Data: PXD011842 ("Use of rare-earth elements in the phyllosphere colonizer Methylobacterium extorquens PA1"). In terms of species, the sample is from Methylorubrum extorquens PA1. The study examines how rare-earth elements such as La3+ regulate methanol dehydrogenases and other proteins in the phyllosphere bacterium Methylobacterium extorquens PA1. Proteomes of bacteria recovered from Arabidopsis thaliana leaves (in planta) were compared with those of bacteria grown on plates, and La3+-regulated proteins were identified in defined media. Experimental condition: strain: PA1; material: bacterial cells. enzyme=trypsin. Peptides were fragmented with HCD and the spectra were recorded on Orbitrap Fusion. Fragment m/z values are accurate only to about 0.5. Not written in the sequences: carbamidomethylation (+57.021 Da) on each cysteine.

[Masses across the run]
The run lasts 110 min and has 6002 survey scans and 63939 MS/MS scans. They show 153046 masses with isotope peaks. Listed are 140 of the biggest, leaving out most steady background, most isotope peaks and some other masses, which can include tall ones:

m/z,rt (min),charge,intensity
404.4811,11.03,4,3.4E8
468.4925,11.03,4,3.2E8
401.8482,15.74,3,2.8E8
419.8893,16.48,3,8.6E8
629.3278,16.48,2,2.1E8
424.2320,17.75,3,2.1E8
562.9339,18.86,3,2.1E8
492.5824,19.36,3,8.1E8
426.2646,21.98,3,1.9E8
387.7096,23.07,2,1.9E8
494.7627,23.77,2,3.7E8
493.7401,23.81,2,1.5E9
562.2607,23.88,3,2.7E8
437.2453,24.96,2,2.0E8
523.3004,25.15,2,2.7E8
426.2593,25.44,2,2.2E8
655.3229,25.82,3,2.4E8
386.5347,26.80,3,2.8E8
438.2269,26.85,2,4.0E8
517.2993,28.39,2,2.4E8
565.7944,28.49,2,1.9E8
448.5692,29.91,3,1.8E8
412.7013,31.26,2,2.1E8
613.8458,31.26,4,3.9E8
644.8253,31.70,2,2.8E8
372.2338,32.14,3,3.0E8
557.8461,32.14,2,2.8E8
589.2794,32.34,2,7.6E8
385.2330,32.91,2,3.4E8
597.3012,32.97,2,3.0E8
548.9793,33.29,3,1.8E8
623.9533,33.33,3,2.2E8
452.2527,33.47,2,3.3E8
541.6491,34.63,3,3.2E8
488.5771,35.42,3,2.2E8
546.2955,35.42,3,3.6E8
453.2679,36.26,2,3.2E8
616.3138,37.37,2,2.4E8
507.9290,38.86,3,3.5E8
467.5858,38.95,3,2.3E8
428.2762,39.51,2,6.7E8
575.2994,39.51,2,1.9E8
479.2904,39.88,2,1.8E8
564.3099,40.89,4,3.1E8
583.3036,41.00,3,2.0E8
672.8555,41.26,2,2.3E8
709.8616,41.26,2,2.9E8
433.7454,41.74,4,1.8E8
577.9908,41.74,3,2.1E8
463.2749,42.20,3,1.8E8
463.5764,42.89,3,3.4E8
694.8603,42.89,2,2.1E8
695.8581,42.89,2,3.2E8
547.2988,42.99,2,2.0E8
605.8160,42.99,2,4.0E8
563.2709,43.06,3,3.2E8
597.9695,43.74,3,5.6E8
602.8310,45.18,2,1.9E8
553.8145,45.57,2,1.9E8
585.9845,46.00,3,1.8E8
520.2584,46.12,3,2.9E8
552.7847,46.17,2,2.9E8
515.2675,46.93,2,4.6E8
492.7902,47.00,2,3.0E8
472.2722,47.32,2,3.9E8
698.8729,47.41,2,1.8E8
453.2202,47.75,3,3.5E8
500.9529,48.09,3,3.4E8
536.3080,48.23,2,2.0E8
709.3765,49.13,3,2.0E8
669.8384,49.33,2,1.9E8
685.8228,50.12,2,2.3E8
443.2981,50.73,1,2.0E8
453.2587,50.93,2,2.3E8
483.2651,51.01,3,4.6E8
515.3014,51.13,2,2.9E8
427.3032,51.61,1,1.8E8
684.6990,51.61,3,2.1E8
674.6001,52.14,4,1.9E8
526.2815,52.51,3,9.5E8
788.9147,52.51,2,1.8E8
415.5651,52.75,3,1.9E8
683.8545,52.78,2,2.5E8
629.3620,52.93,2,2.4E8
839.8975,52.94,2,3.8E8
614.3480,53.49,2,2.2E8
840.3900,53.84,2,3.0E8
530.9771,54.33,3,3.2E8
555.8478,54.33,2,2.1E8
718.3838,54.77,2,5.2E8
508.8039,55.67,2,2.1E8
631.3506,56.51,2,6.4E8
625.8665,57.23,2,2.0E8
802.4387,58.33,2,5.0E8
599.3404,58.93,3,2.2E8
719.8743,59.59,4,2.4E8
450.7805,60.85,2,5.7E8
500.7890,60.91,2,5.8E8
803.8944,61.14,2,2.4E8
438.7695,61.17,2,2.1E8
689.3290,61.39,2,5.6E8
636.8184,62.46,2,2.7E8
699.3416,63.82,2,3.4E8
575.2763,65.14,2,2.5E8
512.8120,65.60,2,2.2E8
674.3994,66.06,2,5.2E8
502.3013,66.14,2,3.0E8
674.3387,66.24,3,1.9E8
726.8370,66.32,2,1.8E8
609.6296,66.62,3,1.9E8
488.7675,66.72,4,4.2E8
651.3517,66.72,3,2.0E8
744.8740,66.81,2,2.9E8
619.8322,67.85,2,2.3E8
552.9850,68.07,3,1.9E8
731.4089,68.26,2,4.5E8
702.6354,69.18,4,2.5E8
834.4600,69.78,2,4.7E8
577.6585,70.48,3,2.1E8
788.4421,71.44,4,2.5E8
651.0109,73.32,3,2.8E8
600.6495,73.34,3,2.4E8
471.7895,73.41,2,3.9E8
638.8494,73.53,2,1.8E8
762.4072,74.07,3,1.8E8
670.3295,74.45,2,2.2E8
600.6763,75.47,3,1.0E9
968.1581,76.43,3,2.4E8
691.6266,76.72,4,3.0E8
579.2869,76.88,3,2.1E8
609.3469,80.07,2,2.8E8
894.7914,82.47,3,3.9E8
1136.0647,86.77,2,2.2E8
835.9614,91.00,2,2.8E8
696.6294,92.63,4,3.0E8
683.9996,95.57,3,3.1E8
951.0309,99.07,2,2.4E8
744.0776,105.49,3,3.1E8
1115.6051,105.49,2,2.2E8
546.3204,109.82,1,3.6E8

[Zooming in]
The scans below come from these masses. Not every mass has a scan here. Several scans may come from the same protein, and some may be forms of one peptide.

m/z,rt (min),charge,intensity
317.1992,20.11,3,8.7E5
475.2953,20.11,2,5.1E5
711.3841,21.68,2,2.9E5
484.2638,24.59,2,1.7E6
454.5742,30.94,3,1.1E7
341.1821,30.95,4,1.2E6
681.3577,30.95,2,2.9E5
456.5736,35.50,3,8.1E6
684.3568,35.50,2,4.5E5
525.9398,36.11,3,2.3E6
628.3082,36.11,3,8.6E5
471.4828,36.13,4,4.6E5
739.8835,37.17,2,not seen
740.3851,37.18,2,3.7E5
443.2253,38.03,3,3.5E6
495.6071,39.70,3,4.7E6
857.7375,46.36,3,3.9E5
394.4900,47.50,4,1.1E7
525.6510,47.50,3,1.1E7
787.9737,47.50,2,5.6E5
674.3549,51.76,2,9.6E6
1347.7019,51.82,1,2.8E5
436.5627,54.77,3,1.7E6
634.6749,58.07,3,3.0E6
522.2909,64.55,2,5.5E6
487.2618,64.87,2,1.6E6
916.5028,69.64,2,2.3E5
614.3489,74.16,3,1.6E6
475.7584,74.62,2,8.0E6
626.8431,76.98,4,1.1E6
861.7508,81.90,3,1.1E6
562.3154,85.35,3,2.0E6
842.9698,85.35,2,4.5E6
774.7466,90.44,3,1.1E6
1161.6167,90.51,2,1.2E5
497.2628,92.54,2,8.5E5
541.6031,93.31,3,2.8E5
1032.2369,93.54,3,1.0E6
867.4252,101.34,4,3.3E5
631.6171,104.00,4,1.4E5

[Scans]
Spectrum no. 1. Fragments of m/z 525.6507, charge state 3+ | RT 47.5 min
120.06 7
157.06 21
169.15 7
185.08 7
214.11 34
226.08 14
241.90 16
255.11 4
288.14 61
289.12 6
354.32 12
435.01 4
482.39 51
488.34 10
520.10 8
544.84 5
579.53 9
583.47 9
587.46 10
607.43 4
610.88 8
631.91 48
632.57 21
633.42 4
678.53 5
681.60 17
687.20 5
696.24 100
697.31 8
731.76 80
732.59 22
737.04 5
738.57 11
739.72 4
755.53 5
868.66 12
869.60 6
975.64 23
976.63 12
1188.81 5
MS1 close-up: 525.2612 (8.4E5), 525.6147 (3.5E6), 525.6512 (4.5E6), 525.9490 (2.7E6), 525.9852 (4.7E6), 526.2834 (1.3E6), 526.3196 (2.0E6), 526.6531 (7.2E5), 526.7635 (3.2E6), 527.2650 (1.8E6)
Candidate: IAGLDRIEPKPLPR
Match confidence: 0.99
Protein: Phenylalanine--tRNA ligase beta subunit (pheT, A0AAX3WMI9, Methylorubrum extorquens)
Assigned peaks: 157.06 -> a2 or y1-H2O, 185.08 -> b2, 214.11 -> a3, 241.90 -> y4²⁺, 255.11 -> y2-NH3, 354.32 -> y6²⁺, 435.01 -> b8²⁺, 482.39 -> y4, 488.34 -> y13³⁺, 520.10 -> parent-H2O³⁺, 610.88 -> y10²⁺, 687.20 -> y12-H2O²⁺, 696.24 -> y12²⁺, 731.76 -> y13²⁺, 868.66 -> b8, 869.60 -> b8 M+1

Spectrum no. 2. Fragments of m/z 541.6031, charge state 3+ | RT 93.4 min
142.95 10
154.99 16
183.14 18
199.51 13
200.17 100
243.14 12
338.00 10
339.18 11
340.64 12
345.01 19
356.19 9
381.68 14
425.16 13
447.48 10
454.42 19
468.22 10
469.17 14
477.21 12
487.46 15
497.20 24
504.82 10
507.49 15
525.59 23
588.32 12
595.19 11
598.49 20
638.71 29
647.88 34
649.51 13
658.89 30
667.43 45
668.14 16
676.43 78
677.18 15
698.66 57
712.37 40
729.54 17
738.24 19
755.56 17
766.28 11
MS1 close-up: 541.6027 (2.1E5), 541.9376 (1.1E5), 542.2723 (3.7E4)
Candidate: unknown

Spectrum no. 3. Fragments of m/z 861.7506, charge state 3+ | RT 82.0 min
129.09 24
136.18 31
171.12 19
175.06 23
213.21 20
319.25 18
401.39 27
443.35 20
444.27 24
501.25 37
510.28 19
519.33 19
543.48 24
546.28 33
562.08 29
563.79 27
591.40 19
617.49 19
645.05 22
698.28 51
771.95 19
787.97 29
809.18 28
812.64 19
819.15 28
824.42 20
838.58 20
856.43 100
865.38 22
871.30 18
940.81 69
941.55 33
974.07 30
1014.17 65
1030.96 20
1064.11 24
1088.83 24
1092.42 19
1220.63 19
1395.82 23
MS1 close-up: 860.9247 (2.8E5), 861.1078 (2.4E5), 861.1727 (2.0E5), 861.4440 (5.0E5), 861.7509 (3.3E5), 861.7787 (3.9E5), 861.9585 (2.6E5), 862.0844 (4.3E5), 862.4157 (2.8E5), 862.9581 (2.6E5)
Candidate: LPSCVFPDICPNLNTSHDDLIR
Match confidence: 0.60
Lower-ranked matches: anything else 0.40
Protein: YgiQ family radical SAM protein (KEC54_26410, A0AAX3WE61, Methylorubrum extorquens), if the peptide is right
Assigned peaks: 175.06 -> y1, 401.39 -> y3, 519.33 -> y13³⁺, 698.28 -> y12²⁺, 824.42 -> y21³⁺, 865.38 -> b15²⁺, 940.81 -> y16²⁺, 1014.17 -> y17²⁺, 1092.42 -> b19²⁺

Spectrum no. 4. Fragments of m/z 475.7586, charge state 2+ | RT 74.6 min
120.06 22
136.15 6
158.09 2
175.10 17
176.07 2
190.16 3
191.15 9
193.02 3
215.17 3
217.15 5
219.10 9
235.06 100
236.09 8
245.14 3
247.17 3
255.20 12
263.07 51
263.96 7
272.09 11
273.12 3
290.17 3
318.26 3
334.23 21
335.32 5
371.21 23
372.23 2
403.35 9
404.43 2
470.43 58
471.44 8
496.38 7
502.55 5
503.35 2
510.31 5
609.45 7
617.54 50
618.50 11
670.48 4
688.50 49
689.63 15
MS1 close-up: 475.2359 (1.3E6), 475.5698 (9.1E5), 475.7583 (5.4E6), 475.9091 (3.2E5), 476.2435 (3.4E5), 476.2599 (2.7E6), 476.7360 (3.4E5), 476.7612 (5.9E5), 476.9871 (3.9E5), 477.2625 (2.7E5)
Candidate: DFAFVVPR
Match confidence: 0.99
Protein: Phenylalanine--tRNA ligase beta subunit (pheT, A0AAX3WMI9, Methylorubrum extorquens)
Assigned peaks: 120.06 -> imm F, 158.09 -> y1-NH3, 175.10 -> y1, 235.06 -> a2, 245.14 -> b2-H2O, 255.20 -> y2-NH3, 263.07 -> b2, 272.09 -> y2, 334.23 -> b3, 371.21 -> y3, 372.23 -> y3 M+1, 470.43 -> y4, 471.44 -> y4 M+1, 617.54 -> y5, 618.50 -> y5 M+1, 670.48 -> y6-H2O, 688.50 -> y6, 689.63 -> y6 M+1

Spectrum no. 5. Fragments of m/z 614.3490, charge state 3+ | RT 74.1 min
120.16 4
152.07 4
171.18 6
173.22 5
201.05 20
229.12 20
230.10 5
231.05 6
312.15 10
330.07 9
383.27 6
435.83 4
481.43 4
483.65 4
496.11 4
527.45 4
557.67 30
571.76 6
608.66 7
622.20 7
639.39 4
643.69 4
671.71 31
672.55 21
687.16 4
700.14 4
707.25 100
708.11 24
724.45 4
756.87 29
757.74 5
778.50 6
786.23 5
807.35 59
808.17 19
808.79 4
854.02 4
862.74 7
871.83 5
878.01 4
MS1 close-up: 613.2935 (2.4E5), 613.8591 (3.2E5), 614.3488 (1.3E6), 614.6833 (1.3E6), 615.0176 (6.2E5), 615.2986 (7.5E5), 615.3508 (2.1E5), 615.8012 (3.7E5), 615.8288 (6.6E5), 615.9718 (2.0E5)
Candidate: VETVAVEPMLTVLQRR
Match confidence: 0.99
Protein: Phenylalanine--tRNA ligase beta subunit (pheT, A0AAX3WMI9, Methylorubrum extorquens)
Assigned peaks: 201.05 -> a2, 229.12 -> b2, 312.15 -> b3-H2O, 330.07 -> b3, 557.67 -> y9²⁺, 671.71 -> y11²⁺, 707.25 -> y12²⁺, 756.87 -> y13²⁺, 807.35 -> y14²⁺

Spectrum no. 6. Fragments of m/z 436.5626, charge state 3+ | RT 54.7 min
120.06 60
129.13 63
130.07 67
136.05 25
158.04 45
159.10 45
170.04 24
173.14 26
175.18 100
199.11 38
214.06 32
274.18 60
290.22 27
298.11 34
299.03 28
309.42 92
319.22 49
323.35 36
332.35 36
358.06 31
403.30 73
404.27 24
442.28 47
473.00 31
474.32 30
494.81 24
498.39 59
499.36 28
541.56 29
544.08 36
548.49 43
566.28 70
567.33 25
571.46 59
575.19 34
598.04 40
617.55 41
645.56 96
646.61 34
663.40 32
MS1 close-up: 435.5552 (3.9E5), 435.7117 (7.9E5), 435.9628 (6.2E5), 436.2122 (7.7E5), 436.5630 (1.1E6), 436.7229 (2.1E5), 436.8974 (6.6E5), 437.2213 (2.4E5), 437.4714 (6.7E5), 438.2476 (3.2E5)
Candidate: LIRDFPEFDR
Match confidence: 0.99
Protein: MxaK protein (KEC54_23230, A0AAX3WD37, Methylorubrum extorquens)
Assigned peaks: 120.06 -> imm F, 175.18 -> y1, 199.11 -> a2, 290.22 -> y2, 323.35 -> b5²⁺, 332.35 -> y5²⁺, 498.39 -> b4, 541.56 -> y8²⁺, 566.28 -> y4, 598.04 -> y9²⁺, 645.56 -> b5, 646.61 -> b5 M+1, 663.40 -> y5

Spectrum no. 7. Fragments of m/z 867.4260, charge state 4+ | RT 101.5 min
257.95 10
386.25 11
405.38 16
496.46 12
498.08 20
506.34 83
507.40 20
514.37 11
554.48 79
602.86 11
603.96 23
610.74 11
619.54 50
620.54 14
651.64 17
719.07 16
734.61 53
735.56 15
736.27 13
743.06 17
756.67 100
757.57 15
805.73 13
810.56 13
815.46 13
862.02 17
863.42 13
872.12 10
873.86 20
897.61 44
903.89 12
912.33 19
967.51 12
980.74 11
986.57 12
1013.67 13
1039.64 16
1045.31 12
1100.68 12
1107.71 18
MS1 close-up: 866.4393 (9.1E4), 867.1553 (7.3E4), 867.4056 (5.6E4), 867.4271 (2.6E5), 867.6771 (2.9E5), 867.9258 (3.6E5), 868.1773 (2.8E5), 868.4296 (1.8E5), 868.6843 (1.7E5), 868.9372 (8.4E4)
Candidate: HGDRDLWLNPPPIPLTSDEMDAVYDLPYAR
Match confidence: 0.90
Protein: YgiQ family radical SAM protein (KEC54_26410, A0AAX3WE61, Methylorubrum extorquens)
Assigned peaks: 506.34 -> y4, 507.40 -> y4 M+1, 554.48 -> b9²⁺, 619.54 -> y5, 620.54 -> y5 M+1, 651.64 -> b11²⁺, 719.07 -> b19³⁺, 734.61 -> y6, 735.56 -> y6 M+1, 756.67 -> b13²⁺, 873.86 -> y15²⁺, 897.61 -> y7, 912.33 -> b16²⁺, 1107.71 -> b9

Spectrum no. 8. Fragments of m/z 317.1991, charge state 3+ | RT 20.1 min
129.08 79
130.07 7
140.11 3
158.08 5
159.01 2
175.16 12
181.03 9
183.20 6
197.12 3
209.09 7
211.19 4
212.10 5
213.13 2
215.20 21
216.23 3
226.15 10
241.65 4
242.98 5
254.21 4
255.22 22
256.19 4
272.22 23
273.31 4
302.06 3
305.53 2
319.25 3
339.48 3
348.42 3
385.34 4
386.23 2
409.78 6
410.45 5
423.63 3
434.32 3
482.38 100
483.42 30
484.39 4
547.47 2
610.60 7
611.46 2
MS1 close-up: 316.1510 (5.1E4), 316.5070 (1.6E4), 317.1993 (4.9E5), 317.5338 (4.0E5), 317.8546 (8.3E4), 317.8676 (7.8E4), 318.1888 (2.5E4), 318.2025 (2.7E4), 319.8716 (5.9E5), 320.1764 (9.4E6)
Candidate: IEPKPLPR
Match confidence: 0.99
Protein: Phenylalanine--tRNA ligase beta subunit (pheT, A0AAX3WMI9, Methylorubrum extorquens)
Assigned peaks: 175.16 -> y1, 215.20 -> a2, 254.21 -> y2-H2O, 255.22 -> y2-NH3, 272.22 -> y2, 385.34 -> y3, 482.38 -> y4, 483.42 -> y4 M+1, 610.60 -> y5, 611.46 -> y5 M+1

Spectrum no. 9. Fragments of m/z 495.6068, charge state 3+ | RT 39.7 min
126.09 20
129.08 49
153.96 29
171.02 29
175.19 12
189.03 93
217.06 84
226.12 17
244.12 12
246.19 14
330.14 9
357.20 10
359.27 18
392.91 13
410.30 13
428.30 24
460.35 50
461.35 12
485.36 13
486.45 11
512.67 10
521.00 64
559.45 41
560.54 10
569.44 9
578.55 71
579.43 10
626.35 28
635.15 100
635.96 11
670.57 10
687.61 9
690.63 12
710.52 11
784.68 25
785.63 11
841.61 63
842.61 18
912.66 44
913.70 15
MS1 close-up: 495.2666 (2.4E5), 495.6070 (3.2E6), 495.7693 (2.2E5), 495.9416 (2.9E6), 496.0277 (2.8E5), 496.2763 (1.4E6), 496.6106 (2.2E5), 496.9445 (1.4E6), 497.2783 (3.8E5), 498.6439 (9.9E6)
Candidate: SELDKAGPQVTLAR
Match confidence: 0.99
Protein: MxaK protein (KEC54_23230, A0AAX3WD37, Methylorubrum extorquens)
Assigned peaks: 175.19 -> y1, 189.03 -> a2, 217.06 -> b2, 246.19 -> y2, 330.14 -> b3, 359.27 -> y3, 392.91 -> y7²⁺, 460.35 -> y4, 461.35 -> y4 M+1, 521.00 -> y10²⁺, 559.45 -> y5, 560.54 -> y5 M+1, 569.44 -> y11-H2O²⁺, 578.55 -> y11²⁺, 626.35 -> b6-H2O, 635.15 -> y12²⁺, 687.61 -> y6, 690.63 -> y13-H2O²⁺, 784.68 -> y7, 785.63 -> y7 M+1, 841.61 -> y8, 842.61 -> y8 M+1, 912.66 -> y9, 913.70 -> y9 M+1

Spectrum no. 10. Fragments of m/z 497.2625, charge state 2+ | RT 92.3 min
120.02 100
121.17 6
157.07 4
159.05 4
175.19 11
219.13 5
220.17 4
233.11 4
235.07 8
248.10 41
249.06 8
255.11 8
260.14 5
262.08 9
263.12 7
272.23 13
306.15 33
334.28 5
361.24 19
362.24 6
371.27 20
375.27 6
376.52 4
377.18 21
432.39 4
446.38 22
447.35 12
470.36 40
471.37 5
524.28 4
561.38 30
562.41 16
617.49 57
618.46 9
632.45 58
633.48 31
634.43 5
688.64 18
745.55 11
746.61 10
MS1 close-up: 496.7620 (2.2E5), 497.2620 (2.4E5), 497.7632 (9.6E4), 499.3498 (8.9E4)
Compared with scan 4, the neutral mass is about 43.01 Da heavier. The peaks in common include that scan's y1, y2, y3, y4, y5 and y6. Shifted by that mass: scan 4's b2 to 306.15, b3 to 377.18.
Candidate: [Carbamyl]-DFAFVVPR
Match confidence: 0.85
Lower-ranked matches: anything else 0.15
Protein: Phenylalanine--tRNA ligase beta subunit (pheT, A0AAX3WMI9, Methylorubrum extorquens)
Assigned peaks: 120.02 -> imm F, 157.07 -> y1-H2O, 159.05 -> b1, 175.19 -> y1, 255.11 -> y2-NH3, 272.23 -> y2, 306.15 -> b2, 371.27 -> y3, 377.18 -> b3, 470.36 -> y4, 471.37 -> y4 M+1, 524.28 -> b4, 617.49 -> y5, 618.46 -> y5 M+1, 688.64 -> y6

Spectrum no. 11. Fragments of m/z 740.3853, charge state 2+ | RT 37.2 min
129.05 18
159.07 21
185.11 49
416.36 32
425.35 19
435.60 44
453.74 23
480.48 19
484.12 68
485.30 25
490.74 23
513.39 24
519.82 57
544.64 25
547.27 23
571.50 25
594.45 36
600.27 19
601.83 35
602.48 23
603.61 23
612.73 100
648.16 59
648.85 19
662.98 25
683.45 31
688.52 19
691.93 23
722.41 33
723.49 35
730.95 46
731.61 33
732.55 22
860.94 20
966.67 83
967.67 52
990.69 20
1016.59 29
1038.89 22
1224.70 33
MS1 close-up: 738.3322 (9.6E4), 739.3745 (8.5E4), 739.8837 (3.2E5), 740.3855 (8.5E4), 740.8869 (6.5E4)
Candidate: LAAGEAPHELESVR as its M+1 isotope
Match confidence: 0.99
Protein: YgiQ family radical SAM protein (KEC54_26410, A0AAX3WE61, Methylorubrum extorquens)
Assigned peaks: 185.11 -> b2, 435.60 -> y7²⁺, 484.12 -> y8²⁺, 513.39 -> b6, 612.73 -> y11²⁺, 648.16 -> y12²⁺, 683.45 -> y13²⁺, 730.95 -> parent-H2O²⁺, 966.67 -> y8, 967.67 -> y8 M+1

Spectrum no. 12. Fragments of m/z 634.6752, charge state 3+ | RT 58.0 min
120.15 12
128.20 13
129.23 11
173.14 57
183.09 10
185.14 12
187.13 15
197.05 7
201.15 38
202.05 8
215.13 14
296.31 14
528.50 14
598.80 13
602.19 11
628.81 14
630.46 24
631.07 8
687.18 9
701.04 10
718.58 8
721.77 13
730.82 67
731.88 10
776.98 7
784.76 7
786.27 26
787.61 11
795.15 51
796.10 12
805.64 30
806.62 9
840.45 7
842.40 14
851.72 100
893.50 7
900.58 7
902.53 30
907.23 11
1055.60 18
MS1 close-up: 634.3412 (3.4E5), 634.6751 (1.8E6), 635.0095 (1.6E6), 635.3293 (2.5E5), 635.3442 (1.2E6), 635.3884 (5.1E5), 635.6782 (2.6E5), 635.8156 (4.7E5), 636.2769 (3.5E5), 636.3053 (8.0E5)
Candidate: VTLESLGFHISGSGDRVK
Match confidence: 0.99
Protein: Phenylalanine--tRNA ligase beta subunit (pheT, A0AAX3WMI9, Methylorubrum extorquens)
Assigned peaks: 120.15 -> imm F, 173.14 -> a2, 183.09 -> b2-H2O, 201.15 -> b2, 296.31 -> b3-H2O, 528.50 -> y10²⁺, 602.19 -> y11²⁺, 628.81 -> parent-H2O³⁺, 630.46 -> y12²⁺, 687.18 -> y13²⁺, 718.58 -> y7, 730.82 -> y14²⁺, 795.15 -> y15²⁺, 805.64 -> y8, 806.62 -> y8 M+1, 851.72 -> y16²⁺, 900.58 -> y9-H2O, 1055.60 -> y10

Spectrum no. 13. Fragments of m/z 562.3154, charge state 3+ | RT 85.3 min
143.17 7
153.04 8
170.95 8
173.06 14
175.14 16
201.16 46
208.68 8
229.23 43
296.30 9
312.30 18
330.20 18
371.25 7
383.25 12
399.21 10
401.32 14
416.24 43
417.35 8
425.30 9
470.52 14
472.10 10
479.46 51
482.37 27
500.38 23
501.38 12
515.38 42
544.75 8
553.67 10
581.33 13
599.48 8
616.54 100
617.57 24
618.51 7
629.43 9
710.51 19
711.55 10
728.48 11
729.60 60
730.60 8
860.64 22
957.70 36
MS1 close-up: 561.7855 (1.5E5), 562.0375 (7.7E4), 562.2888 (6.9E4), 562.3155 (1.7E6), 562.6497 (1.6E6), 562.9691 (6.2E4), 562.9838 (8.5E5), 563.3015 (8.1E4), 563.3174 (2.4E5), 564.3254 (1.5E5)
Compared with scan 5, the neutral mass is about 156.10 Da lighter. Shared peaks include scan 5's b2 and b3. Shifted by that mass, divided by the ion's charge: that scan's y9²⁺ to 479.46 (y8²⁺ here).
Candidate: VETVAVEPMLTVLQR
Match confidence: 0.98
Protein: Phenylalanine--tRNA ligase beta subunit (pheT, A0AAX3WMI9, Methylorubrum extorquens)
Assigned peaks: 175.14 -> y1, 201.16 -> a2, 208.68 -> y3²⁺, 229.23 -> b2, 312.30 -> b3-H2O, 330.20 -> b3, 401.32 -> a4, 416.24 -> y3, 417.35 -> y3 M+1, 479.46 -> y8²⁺, 482.37 -> b5-H2O, 500.38 -> b5, 515.38 -> y4, 581.33 -> b6-H2O, 616.54 -> y5, 617.57 -> y5 M+1, 710.51 -> b7-H2O, 728.48 -> b7, 729.60 -> y6, 730.60 -> y6 M+1, 860.64 -> y7, 957.70 -> y8

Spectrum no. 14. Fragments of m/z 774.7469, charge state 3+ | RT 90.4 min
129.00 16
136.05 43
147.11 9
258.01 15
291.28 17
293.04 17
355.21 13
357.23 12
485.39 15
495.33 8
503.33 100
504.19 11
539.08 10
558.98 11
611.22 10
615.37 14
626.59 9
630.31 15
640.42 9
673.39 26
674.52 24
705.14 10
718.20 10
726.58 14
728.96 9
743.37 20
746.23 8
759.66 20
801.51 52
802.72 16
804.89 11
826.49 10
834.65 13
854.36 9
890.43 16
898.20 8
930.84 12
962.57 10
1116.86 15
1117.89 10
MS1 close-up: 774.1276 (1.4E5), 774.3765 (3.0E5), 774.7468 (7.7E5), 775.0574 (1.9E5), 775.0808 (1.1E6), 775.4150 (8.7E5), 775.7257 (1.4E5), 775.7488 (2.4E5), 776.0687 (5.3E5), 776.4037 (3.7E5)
Candidate: KLITGIEVFDLYEGAGIPDGSK
Match confidence: 0.99
Protein: Phenylalanine--tRNA ligase beta subunit (pheT, A0AAX3WMI9, Methylorubrum extorquens)
Assigned peaks: 136.05 -> imm Y, 147.11 -> y1, 291.28 -> y3, 355.21 -> b3, 485.39 -> a5 or y5-H2O, 495.33 -> b5-H2O, 503.33 -> y5, 504.19 -> y5 M+1, 558.98 -> b10²⁺, 615.37 -> b11²⁺, 626.59 -> b6, 673.39 -> y7, 801.51 -> y9, 854.36 -> b16²⁺, 1116.86 -> b10, 1117.89 -> b10 M+1

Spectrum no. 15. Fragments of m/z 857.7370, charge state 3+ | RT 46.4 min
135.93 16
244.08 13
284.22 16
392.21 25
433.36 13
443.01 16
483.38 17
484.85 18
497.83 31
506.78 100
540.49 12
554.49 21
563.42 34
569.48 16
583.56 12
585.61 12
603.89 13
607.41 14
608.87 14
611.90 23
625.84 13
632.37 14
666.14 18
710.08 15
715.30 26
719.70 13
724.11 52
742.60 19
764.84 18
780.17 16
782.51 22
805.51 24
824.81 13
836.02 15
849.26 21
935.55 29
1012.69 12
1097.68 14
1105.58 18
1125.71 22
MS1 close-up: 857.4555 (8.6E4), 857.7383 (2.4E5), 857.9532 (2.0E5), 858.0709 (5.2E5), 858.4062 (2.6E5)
Candidate: RVPEHYTELPADDLDSTDEAAAR
Match confidence: 0.90
Protein: YgiQ family radical SAM protein (KEC54_26410, A0AAX3WE61, Methylorubrum extorquens)
Assigned peaks: 135.93 -> imm Y, 497.83 -> b8-H2O²⁺, 506.78 -> b8²⁺, 563.42 -> b9²⁺, 611.90 -> b10²⁺, 632.37 -> y6, 724.11 -> y14²⁺, 782.51 -> b6, 836.02 -> y16-H2O²⁺, 935.55 -> y9, 1012.69 -> b8, 1097.68 -> a9, 1125.71 -> b9

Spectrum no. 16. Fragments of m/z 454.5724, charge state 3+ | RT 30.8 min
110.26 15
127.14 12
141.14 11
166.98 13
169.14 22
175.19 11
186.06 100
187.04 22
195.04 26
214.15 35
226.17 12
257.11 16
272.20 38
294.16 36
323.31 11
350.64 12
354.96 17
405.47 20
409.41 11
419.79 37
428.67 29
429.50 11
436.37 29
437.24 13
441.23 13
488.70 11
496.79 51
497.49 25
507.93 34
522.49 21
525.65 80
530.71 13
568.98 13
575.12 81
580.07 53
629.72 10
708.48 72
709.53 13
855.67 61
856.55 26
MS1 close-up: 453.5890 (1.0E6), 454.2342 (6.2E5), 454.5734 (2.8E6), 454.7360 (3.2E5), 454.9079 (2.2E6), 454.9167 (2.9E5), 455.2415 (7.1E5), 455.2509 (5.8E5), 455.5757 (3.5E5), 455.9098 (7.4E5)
Candidate: NVVGHFGELHPR
Match confidence: 0.99
Protein: Phenylalanine--tRNA ligase beta subunit (pheT, A0AAX3WMI9, Methylorubrum extorquens)
Assigned peaks: 110.26 -> imm H, 175.19 -> y1, 186.06 -> a2, 214.15 -> b2, 272.20 -> y2, 354.96 -> y6²⁺, 409.41 -> y3, 428.67 -> y7²⁺, 496.79 -> y8²⁺, 522.49 -> y4, 525.65 -> y9²⁺, 575.12 -> y10²⁺, 708.48 -> y6, 709.53 -> y6 M+1, 855.67 -> y7, 856.55 -> y7 M+1

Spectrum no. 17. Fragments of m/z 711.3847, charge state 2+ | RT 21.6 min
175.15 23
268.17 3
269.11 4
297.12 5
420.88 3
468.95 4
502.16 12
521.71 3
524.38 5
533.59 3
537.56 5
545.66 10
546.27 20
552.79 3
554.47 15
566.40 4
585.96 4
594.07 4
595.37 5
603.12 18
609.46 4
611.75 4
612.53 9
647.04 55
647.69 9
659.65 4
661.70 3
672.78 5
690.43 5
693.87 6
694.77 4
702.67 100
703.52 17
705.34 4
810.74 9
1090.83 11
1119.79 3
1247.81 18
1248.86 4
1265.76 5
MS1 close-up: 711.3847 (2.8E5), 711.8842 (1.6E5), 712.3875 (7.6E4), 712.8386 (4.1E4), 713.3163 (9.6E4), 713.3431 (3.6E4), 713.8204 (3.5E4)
Candidate: EANPGNARPLVQR
Match confidence: 0.99
Protein: YgiQ family radical SAM protein (KEC54_26410, A0AAX3WE61, Methylorubrum extorquens)
Assigned peaks: 175.15 -> y1, 297.12 -> b3-H2O, 554.47 -> y10²⁺, 566.40 -> b6-NH3, 595.37 -> y5-NH3, 611.75 -> y11²⁺, 612.53 -> y5, 647.04 -> y12²⁺, 702.67 -> parent-H2O²⁺, 810.74 -> b8, 1090.83 -> y10-NH3, 1119.79 -> b11, 1247.81 -> b12, 1248.86 -> b12 M+1

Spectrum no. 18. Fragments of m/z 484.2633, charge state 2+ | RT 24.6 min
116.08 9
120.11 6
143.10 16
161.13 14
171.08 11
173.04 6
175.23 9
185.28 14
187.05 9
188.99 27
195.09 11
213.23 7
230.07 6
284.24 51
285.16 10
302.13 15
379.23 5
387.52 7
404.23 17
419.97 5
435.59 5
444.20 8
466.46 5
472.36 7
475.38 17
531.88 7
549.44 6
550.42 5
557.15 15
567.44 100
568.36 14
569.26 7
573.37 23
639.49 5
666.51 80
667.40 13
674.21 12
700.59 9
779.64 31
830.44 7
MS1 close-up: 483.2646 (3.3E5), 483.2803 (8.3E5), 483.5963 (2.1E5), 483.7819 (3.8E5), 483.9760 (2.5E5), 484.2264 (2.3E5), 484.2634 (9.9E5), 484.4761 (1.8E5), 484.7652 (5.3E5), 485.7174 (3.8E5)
Candidate: STIVYTQR
Match confidence: 0.99
Protein: YgiQ family radical SAM protein (KEC54_26410, A0AAX3WE61, Methylorubrum extorquens)
Assigned peaks: 161.13 -> a2, 171.08 -> b2-H2O, 175.23 -> y1, 188.99 -> b2, 284.24 -> b3-H2O or y4²⁺, 302.13 -> b3, 404.23 -> y3, 475.38 -> parent-H2O²⁺, 549.44 -> y4-H2O, 567.44 -> y4, 568.36 -> y4 M+1, 666.51 -> y5, 667.40 -> y5 M+1, 779.64 -> y6

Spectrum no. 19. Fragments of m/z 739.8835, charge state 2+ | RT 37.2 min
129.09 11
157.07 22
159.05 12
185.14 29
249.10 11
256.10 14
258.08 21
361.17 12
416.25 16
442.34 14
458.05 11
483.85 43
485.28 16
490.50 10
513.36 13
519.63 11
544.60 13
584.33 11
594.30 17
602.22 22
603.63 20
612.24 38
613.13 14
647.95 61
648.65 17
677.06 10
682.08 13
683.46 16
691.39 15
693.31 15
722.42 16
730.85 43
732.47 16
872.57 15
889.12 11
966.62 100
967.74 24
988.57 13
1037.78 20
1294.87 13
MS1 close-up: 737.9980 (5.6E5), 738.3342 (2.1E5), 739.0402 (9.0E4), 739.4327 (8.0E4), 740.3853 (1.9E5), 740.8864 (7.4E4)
Candidate: LAAGEAPHELESVR
Match confidence: 0.99
Protein: YgiQ family radical SAM protein (KEC54_26410, A0AAX3WE61, Methylorubrum extorquens)
Assigned peaks: 157.07 -> a2 or y1-H2O, 185.14 -> b2, 256.10 -> b3, 361.17 -> y3, 442.34 -> b5, 483.85 -> y8²⁺, 485.28 -> a6, 490.50 -> y4, 513.36 -> b6, 519.63 -> y9²⁺, 612.24 -> y11²⁺, 647.95 -> y12²⁺, 683.46 -> y13²⁺, 730.85 -> parent-H2O²⁺, 732.47 -> y6, 966.62 -> y8, 967.74 -> y8 M+1, 1037.78 -> y9, 1294.87 -> y12

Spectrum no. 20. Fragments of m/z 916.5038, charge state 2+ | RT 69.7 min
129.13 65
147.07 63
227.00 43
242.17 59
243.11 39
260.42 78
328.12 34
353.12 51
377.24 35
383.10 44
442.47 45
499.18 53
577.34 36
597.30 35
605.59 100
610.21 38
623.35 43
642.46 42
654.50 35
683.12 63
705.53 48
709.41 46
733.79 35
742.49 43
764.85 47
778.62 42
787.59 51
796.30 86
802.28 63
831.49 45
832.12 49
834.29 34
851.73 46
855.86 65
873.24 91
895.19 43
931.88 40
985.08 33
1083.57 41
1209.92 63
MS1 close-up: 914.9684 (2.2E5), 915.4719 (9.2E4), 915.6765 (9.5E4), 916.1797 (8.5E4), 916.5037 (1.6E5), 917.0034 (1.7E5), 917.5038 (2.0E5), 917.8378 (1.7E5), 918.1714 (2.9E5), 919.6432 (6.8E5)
Candidate: not identified

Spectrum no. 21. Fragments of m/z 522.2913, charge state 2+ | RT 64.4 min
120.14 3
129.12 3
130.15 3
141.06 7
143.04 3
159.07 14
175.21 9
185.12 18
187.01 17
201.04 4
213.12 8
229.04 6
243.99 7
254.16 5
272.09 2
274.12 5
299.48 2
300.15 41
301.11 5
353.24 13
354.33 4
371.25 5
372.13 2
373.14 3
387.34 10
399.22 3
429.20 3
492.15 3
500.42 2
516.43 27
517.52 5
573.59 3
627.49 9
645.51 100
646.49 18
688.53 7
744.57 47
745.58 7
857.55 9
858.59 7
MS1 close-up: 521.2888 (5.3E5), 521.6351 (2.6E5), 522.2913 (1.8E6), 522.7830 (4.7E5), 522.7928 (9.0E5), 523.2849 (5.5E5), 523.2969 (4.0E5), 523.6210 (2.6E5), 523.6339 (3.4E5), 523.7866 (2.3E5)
Candidate: ADLVEEIVR
Match confidence: 0.99
Protein: Phenylalanine--tRNA ligase beta subunit (pheT, A0AAX3WMI9, Methylorubrum extorquens)
Assigned peaks: 159.07 -> a2, 175.21 -> y1, 187.01 -> b2, 272.09 -> a3, 274.12 -> y2, 300.15 -> b3, 371.25 -> a4, 387.34 -> y3, 399.22 -> b4, 500.42 -> a5, 516.43 -> y4, 517.52 -> y4 M+1, 627.49 -> y5-H2O, 645.51 -> y5, 646.49 -> y5 M+1, 744.57 -> y6, 745.58 -> y6 M+1, 857.55 -> y7

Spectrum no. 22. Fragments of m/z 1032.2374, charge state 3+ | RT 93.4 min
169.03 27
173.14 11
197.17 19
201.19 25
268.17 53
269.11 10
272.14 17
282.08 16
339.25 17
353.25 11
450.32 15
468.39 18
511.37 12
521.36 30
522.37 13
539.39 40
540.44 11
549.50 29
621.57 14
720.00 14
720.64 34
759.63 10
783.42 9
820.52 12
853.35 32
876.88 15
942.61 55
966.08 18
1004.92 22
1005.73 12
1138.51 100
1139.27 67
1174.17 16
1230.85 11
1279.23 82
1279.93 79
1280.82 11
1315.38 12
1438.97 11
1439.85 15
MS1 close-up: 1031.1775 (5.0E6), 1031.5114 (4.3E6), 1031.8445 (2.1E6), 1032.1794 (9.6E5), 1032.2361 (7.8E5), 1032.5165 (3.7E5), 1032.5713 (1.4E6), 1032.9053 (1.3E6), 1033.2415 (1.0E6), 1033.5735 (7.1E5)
Candidate: SLAPVAPLAPVAPLACKPPPGTAAPFLPMSR
Match confidence: 0.90
Protein: YgiQ family radical SAM protein (KEC54_26410, A0AAX3WE61, Methylorubrum extorquens)
Assigned peaks: 173.14 -> a2, 197.17 -> y3²⁺, 201.19 -> b2, 272.14 -> b3, 450.32 -> b5-H2O, 468.39 -> b5, 511.37 -> a6, 521.36 -> b6-H2O, 522.37 -> b6-H2O M+1, 539.39 -> b6, 540.44 -> b6 M+1, 720.00 -> y14²⁺, 820.52 -> b9, 876.88 -> y26³⁺, 1004.92 -> y19²⁺, 1138.51 -> y22²⁺, 1279.93 -> b14-H2O, 1280.82 -> b14-H2O M+1, 1438.97 -> y14 or y29-H2O²⁺

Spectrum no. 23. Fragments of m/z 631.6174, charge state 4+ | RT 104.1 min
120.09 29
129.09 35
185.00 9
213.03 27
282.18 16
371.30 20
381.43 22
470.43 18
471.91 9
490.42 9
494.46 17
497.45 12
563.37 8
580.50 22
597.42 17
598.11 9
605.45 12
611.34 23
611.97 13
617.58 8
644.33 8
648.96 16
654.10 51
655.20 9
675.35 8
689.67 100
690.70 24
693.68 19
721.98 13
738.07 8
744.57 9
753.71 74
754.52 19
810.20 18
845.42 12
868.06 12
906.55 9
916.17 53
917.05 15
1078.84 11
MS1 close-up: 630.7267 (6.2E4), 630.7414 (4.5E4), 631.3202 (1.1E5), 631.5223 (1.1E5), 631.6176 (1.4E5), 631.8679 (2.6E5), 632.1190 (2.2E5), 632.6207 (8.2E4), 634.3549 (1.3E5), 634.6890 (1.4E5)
Relative to scan 4, the neutral mass is about 1572.94 Da heavier. Shared peaks include that scan's y3, y4 and y5.
Candidate: AKPALVLPDLQAISRDFAFVVPR
Match confidence: 0.99
Protein: Phenylalanine--tRNA ligase beta subunit (pheT, A0AAX3WMI9, Methylorubrum extorquens)
Assigned peaks: 120.09 -> imm F, 185.00 -> b4²⁺, 371.30 -> y3, 470.43 -> y4, 563.37 -> b6-NH3, 580.50 -> b6, 597.42 -> y10²⁺, 611.34 -> y16³⁺, 617.58 -> y5, 648.96 -> y17³⁺, 654.10 -> y11²⁺, 689.67 -> y12²⁺, 693.68 -> b7, 744.57 -> y13-H2O²⁺, 753.71 -> y13²⁺, 810.20 -> y14²⁺, 845.42 -> b16²⁺, 916.17 -> y16²⁺, 1078.84 -> y19²⁺

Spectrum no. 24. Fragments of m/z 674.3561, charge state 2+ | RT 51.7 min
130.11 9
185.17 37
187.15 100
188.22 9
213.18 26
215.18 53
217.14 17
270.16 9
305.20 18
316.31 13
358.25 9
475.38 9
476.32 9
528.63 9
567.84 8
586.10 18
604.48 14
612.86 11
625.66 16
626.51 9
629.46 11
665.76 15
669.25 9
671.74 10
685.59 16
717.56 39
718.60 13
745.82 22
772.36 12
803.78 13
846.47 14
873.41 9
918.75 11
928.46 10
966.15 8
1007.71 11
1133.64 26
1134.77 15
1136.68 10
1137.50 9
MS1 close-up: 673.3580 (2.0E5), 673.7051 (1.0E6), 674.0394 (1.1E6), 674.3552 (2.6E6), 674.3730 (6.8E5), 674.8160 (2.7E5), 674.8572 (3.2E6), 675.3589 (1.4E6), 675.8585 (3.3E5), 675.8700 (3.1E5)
Candidate: TLTDAEIEAVSAK
Match confidence: 0.99
Protein: Phenylalanine--tRNA ligase beta subunit (pheT, A0AAX3WMI9, Methylorubrum extorquens)
Assigned peaks: 130.11 -> y1-NH3, 187.15 -> a2, 215.18 -> b2, 305.20 -> y3, 316.31 -> b3, 475.38 -> y5, 604.48 -> y6, 717.56 -> y7, 718.60 -> y7 M+1, 846.47 -> y8, 873.41 -> b8, 1133.64 -> y11, 1134.77 -> y11 M+1

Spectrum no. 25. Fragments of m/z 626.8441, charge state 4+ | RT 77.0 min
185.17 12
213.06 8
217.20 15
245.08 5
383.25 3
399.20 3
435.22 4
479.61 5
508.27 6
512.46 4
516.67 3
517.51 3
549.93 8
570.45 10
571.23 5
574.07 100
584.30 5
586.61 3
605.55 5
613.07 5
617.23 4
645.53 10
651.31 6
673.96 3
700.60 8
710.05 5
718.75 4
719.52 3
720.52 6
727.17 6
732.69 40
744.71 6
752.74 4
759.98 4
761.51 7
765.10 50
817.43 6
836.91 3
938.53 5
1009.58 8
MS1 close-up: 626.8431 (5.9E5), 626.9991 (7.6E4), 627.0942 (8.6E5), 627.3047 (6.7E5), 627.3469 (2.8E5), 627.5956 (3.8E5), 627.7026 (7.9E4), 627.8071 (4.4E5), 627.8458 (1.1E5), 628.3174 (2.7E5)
Candidate: VLPPSWRPDVEGKADLVEEIVR
Match confidence: 0.90
Protein: Phenylalanine--tRNA ligase beta subunit (pheT, A0AAX3WMI9, Methylorubrum extorquens)
Assigned peaks: 185.17 -> a2, 586.61 -> y10²⁺, 645.53 -> y5, 732.69 -> y19³⁺, 765.10 -> y20³⁺

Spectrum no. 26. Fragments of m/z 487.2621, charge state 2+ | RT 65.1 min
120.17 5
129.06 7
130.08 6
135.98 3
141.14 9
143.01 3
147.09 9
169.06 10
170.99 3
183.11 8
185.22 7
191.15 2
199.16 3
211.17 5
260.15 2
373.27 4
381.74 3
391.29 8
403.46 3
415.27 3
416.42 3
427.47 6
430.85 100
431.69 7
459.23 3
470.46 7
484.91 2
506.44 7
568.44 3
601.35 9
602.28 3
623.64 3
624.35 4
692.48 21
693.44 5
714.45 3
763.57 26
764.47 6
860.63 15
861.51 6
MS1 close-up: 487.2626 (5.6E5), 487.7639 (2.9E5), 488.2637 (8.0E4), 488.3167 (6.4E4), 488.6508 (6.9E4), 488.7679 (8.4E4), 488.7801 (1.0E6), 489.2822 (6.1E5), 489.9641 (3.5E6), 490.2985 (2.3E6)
Candidate: IPAWDMIK
Match confidence: 0.99
Protein: YgiQ family radical SAM protein (KEC54_26410, A0AAX3WE61, Methylorubrum extorquens)
Assigned peaks: 147.09 -> y1, 211.17 -> b2, 260.15 -> y2, 391.29 -> y3, 430.85 -> y7²⁺, 506.44 -> y4, 692.48 -> y5, 693.44 -> y5 M+1, 714.45 -> b6, 763.57 -> y6, 764.47 -> y6 M+1, 860.63 -> y7, 861.51 -> y7 M+1

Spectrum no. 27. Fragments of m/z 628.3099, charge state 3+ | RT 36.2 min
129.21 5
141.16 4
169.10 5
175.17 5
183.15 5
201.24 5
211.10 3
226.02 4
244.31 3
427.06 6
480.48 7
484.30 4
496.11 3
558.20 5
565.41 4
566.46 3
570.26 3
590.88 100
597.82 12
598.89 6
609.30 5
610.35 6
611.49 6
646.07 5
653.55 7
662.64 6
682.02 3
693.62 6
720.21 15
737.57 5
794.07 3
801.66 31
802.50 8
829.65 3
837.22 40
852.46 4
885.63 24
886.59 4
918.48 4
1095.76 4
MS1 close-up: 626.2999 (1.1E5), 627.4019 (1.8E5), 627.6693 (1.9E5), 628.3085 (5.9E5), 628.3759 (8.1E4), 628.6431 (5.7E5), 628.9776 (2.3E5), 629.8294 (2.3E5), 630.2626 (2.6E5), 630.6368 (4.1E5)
Candidate: LPAYDEVKDDKEAYAR
Match confidence: 0.99
Protein: YgiQ family radical SAM protein (KEC54_26410, A0AAX3WE61, Methylorubrum extorquens)
Assigned peaks: 175.17 -> y1, 183.15 -> a2, 211.10 -> b2, 484.30 -> y8²⁺, 590.88 -> y15³⁺, 597.82 -> y10²⁺, 609.30 -> y5, 662.64 -> y11²⁺, 720.21 -> y12²⁺, 737.57 -> y6, 801.66 -> y13²⁺, 837.22 -> y14²⁺, 852.46 -> y7, 885.63 -> y15²⁺, 1095.76 -> y9

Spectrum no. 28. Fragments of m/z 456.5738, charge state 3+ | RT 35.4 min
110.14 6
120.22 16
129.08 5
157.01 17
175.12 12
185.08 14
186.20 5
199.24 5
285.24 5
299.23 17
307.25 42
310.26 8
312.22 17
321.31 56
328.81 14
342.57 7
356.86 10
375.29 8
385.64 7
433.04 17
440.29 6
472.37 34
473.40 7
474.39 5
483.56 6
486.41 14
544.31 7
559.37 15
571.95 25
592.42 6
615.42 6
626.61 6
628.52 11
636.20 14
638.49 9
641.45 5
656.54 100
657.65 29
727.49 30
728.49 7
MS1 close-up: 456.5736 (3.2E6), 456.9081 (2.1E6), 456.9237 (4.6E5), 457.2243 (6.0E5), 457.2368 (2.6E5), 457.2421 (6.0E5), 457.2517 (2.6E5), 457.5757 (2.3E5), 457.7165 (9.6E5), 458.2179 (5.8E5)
Candidate: PSAFTHAPSPSLR
Match confidence: 0.99
Protein: MxaK protein (KEC54_23230, A0AAX3WD37, Methylorubrum extorquens)
Assigned peaks: 110.14 -> imm H, 120.22 -> imm F, 175.12 -> y1, 185.08 -> b2, 312.22 -> b6-H2O²⁺, 321.31 -> b6²⁺, 328.81 -> y6²⁺, 356.86 -> b7²⁺, 375.29 -> y3, 433.04 -> y8²⁺, 472.37 -> y4, 473.40 -> y4 M+1, 483.56 -> y9²⁺, 559.37 -> y5, 592.42 -> y11²⁺, 636.20 -> y12²⁺, 641.45 -> b6, 656.54 -> y6, 657.65 -> y6 M+1, 727.49 -> y7, 728.49 -> y7 M+1

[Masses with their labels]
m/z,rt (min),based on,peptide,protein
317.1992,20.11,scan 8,IEPKPLPR,pheT
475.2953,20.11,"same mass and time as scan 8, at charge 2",IEPKPLPR,pheT
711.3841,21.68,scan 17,EANPGNARPLVQR,YgiQ family radical SAM protein (A0AAX3WE61)
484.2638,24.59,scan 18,STIVYTQR,YgiQ family radical SAM protein (A0AAX3WE61)
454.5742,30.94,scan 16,NVVGHFGELHPR,pheT
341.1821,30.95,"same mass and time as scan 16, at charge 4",NVVGHFGELHPR,pheT
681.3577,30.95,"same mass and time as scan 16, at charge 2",NVVGHFGELHPR,pheT
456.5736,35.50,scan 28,PSAFTHAPSPSLR,MxaK protein (A0AAX3WD37)
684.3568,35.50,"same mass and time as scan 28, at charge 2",PSAFTHAPSPSLR,MxaK protein (A0AAX3WD37)
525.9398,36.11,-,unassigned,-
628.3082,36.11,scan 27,LPAYDEVKDDKEAYAR,YgiQ family radical SAM protein (A0AAX3WE61)
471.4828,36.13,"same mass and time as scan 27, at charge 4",LPAYDEVKDDKEAYAR,YgiQ family radical SAM protein (A0AAX3WE61)
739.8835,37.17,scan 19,LAAGEAPHELESVR,YgiQ family radical SAM protein (A0AAX3WE61)
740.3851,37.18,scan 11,LAAGEAPHELESVR as its M+1 isotope,YgiQ family radical SAM protein (A0AAX3WE61)
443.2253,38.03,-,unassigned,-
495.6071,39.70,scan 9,SELDKAGPQVTLAR,MxaK protein (A0AAX3WD37)
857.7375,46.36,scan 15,RVPEHYTELPADDLDSTDEAAAR,YgiQ family radical SAM protein (A0AAX3WE61)
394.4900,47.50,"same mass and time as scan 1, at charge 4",IAGLDRIEPKPLPR,pheT
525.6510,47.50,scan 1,IAGLDRIEPKPLPR,pheT
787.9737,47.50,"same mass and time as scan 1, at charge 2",IAGLDRIEPKPLPR,pheT
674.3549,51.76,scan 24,TLTDAEIEAVSAK,pheT
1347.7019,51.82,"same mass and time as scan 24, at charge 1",TLTDAEIEAVSAK,pheT
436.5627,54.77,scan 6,LIRDFPEFDR,MxaK protein (A0AAX3WD37)
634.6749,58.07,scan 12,VTLESLGFHISGSGDRVK,pheT
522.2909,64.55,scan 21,ADLVEEIVR,pheT
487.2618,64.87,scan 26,IPAWDMIK,YgiQ family radical SAM protein (A0AAX3WE61)
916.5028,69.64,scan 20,unassigned,-
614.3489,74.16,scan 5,VETVAVEPMLTVLQRR,pheT
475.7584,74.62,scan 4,DFAFVVPR,pheT
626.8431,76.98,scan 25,VLPPSWRPDVEGKADLVEEIVR,pheT
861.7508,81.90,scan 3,LPSCVFPDICPNLNTSHDDLIR (uncertain),"YgiQ family radical SAM protein (A0AAX3WE61), if the peptide is right"
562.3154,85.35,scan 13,VETVAVEPMLTVLQR,pheT
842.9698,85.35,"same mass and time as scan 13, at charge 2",VETVAVEPMLTVLQR,pheT
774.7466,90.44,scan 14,KLITGIEVFDLYEGAGIPDGSK,pheT
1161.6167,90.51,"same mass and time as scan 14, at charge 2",KLITGIEVFDLYEGAGIPDGSK,pheT
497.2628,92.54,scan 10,[Carbamyl]-DFAFVVPR,pheT
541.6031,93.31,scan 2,unassigned,-
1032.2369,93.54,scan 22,SLAPVAPLAPVAPLACKPPPGTAAPFLPMSR,YgiQ family radical SAM protein (A0AAX3WE61)
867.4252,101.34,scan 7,HGDRDLWLNPPPIPLTSDEMDAVYDLPYAR,YgiQ family radical SAM protein (A0AAX3WE61)
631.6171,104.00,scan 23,AKPALVLPDLQAISRDFAFVVPR,pheT

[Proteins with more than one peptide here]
- Scans 1, 4, 5, 8, 10, 12, 13, 14, 16, 21, 23, 24 and 25: 12 peptides of Phenylalanine--tRNA ligase beta subunit (pheT, A0AAX3WMI9, Methylorubrum extorquens). These scans cover residues 430-499, 664-675, 706-728, 745-766 and 780-792 of its 807 residues.
- Scans 6, 9 and 28: 3 peptides of MxaK protein (KEC54_23230, A0AAX3WD37, Methylorubrum extorquens). These scans cover residues 2-14, 135-148 and 174-183 of its 208 residues.
- Scans 7, 11, 15, 17, 18, 19, 22, 26 and 27: 8 peptides of YgiQ family radical SAM protein (KEC54_26410, A0AAX3WE61, Methylorubrum extorquens). These scans cover residues 10-40, 146-153, 214-227, 234-256, 265-280, 288-330 and 341-348 of its 688 residues. Scan 3 may belong here too.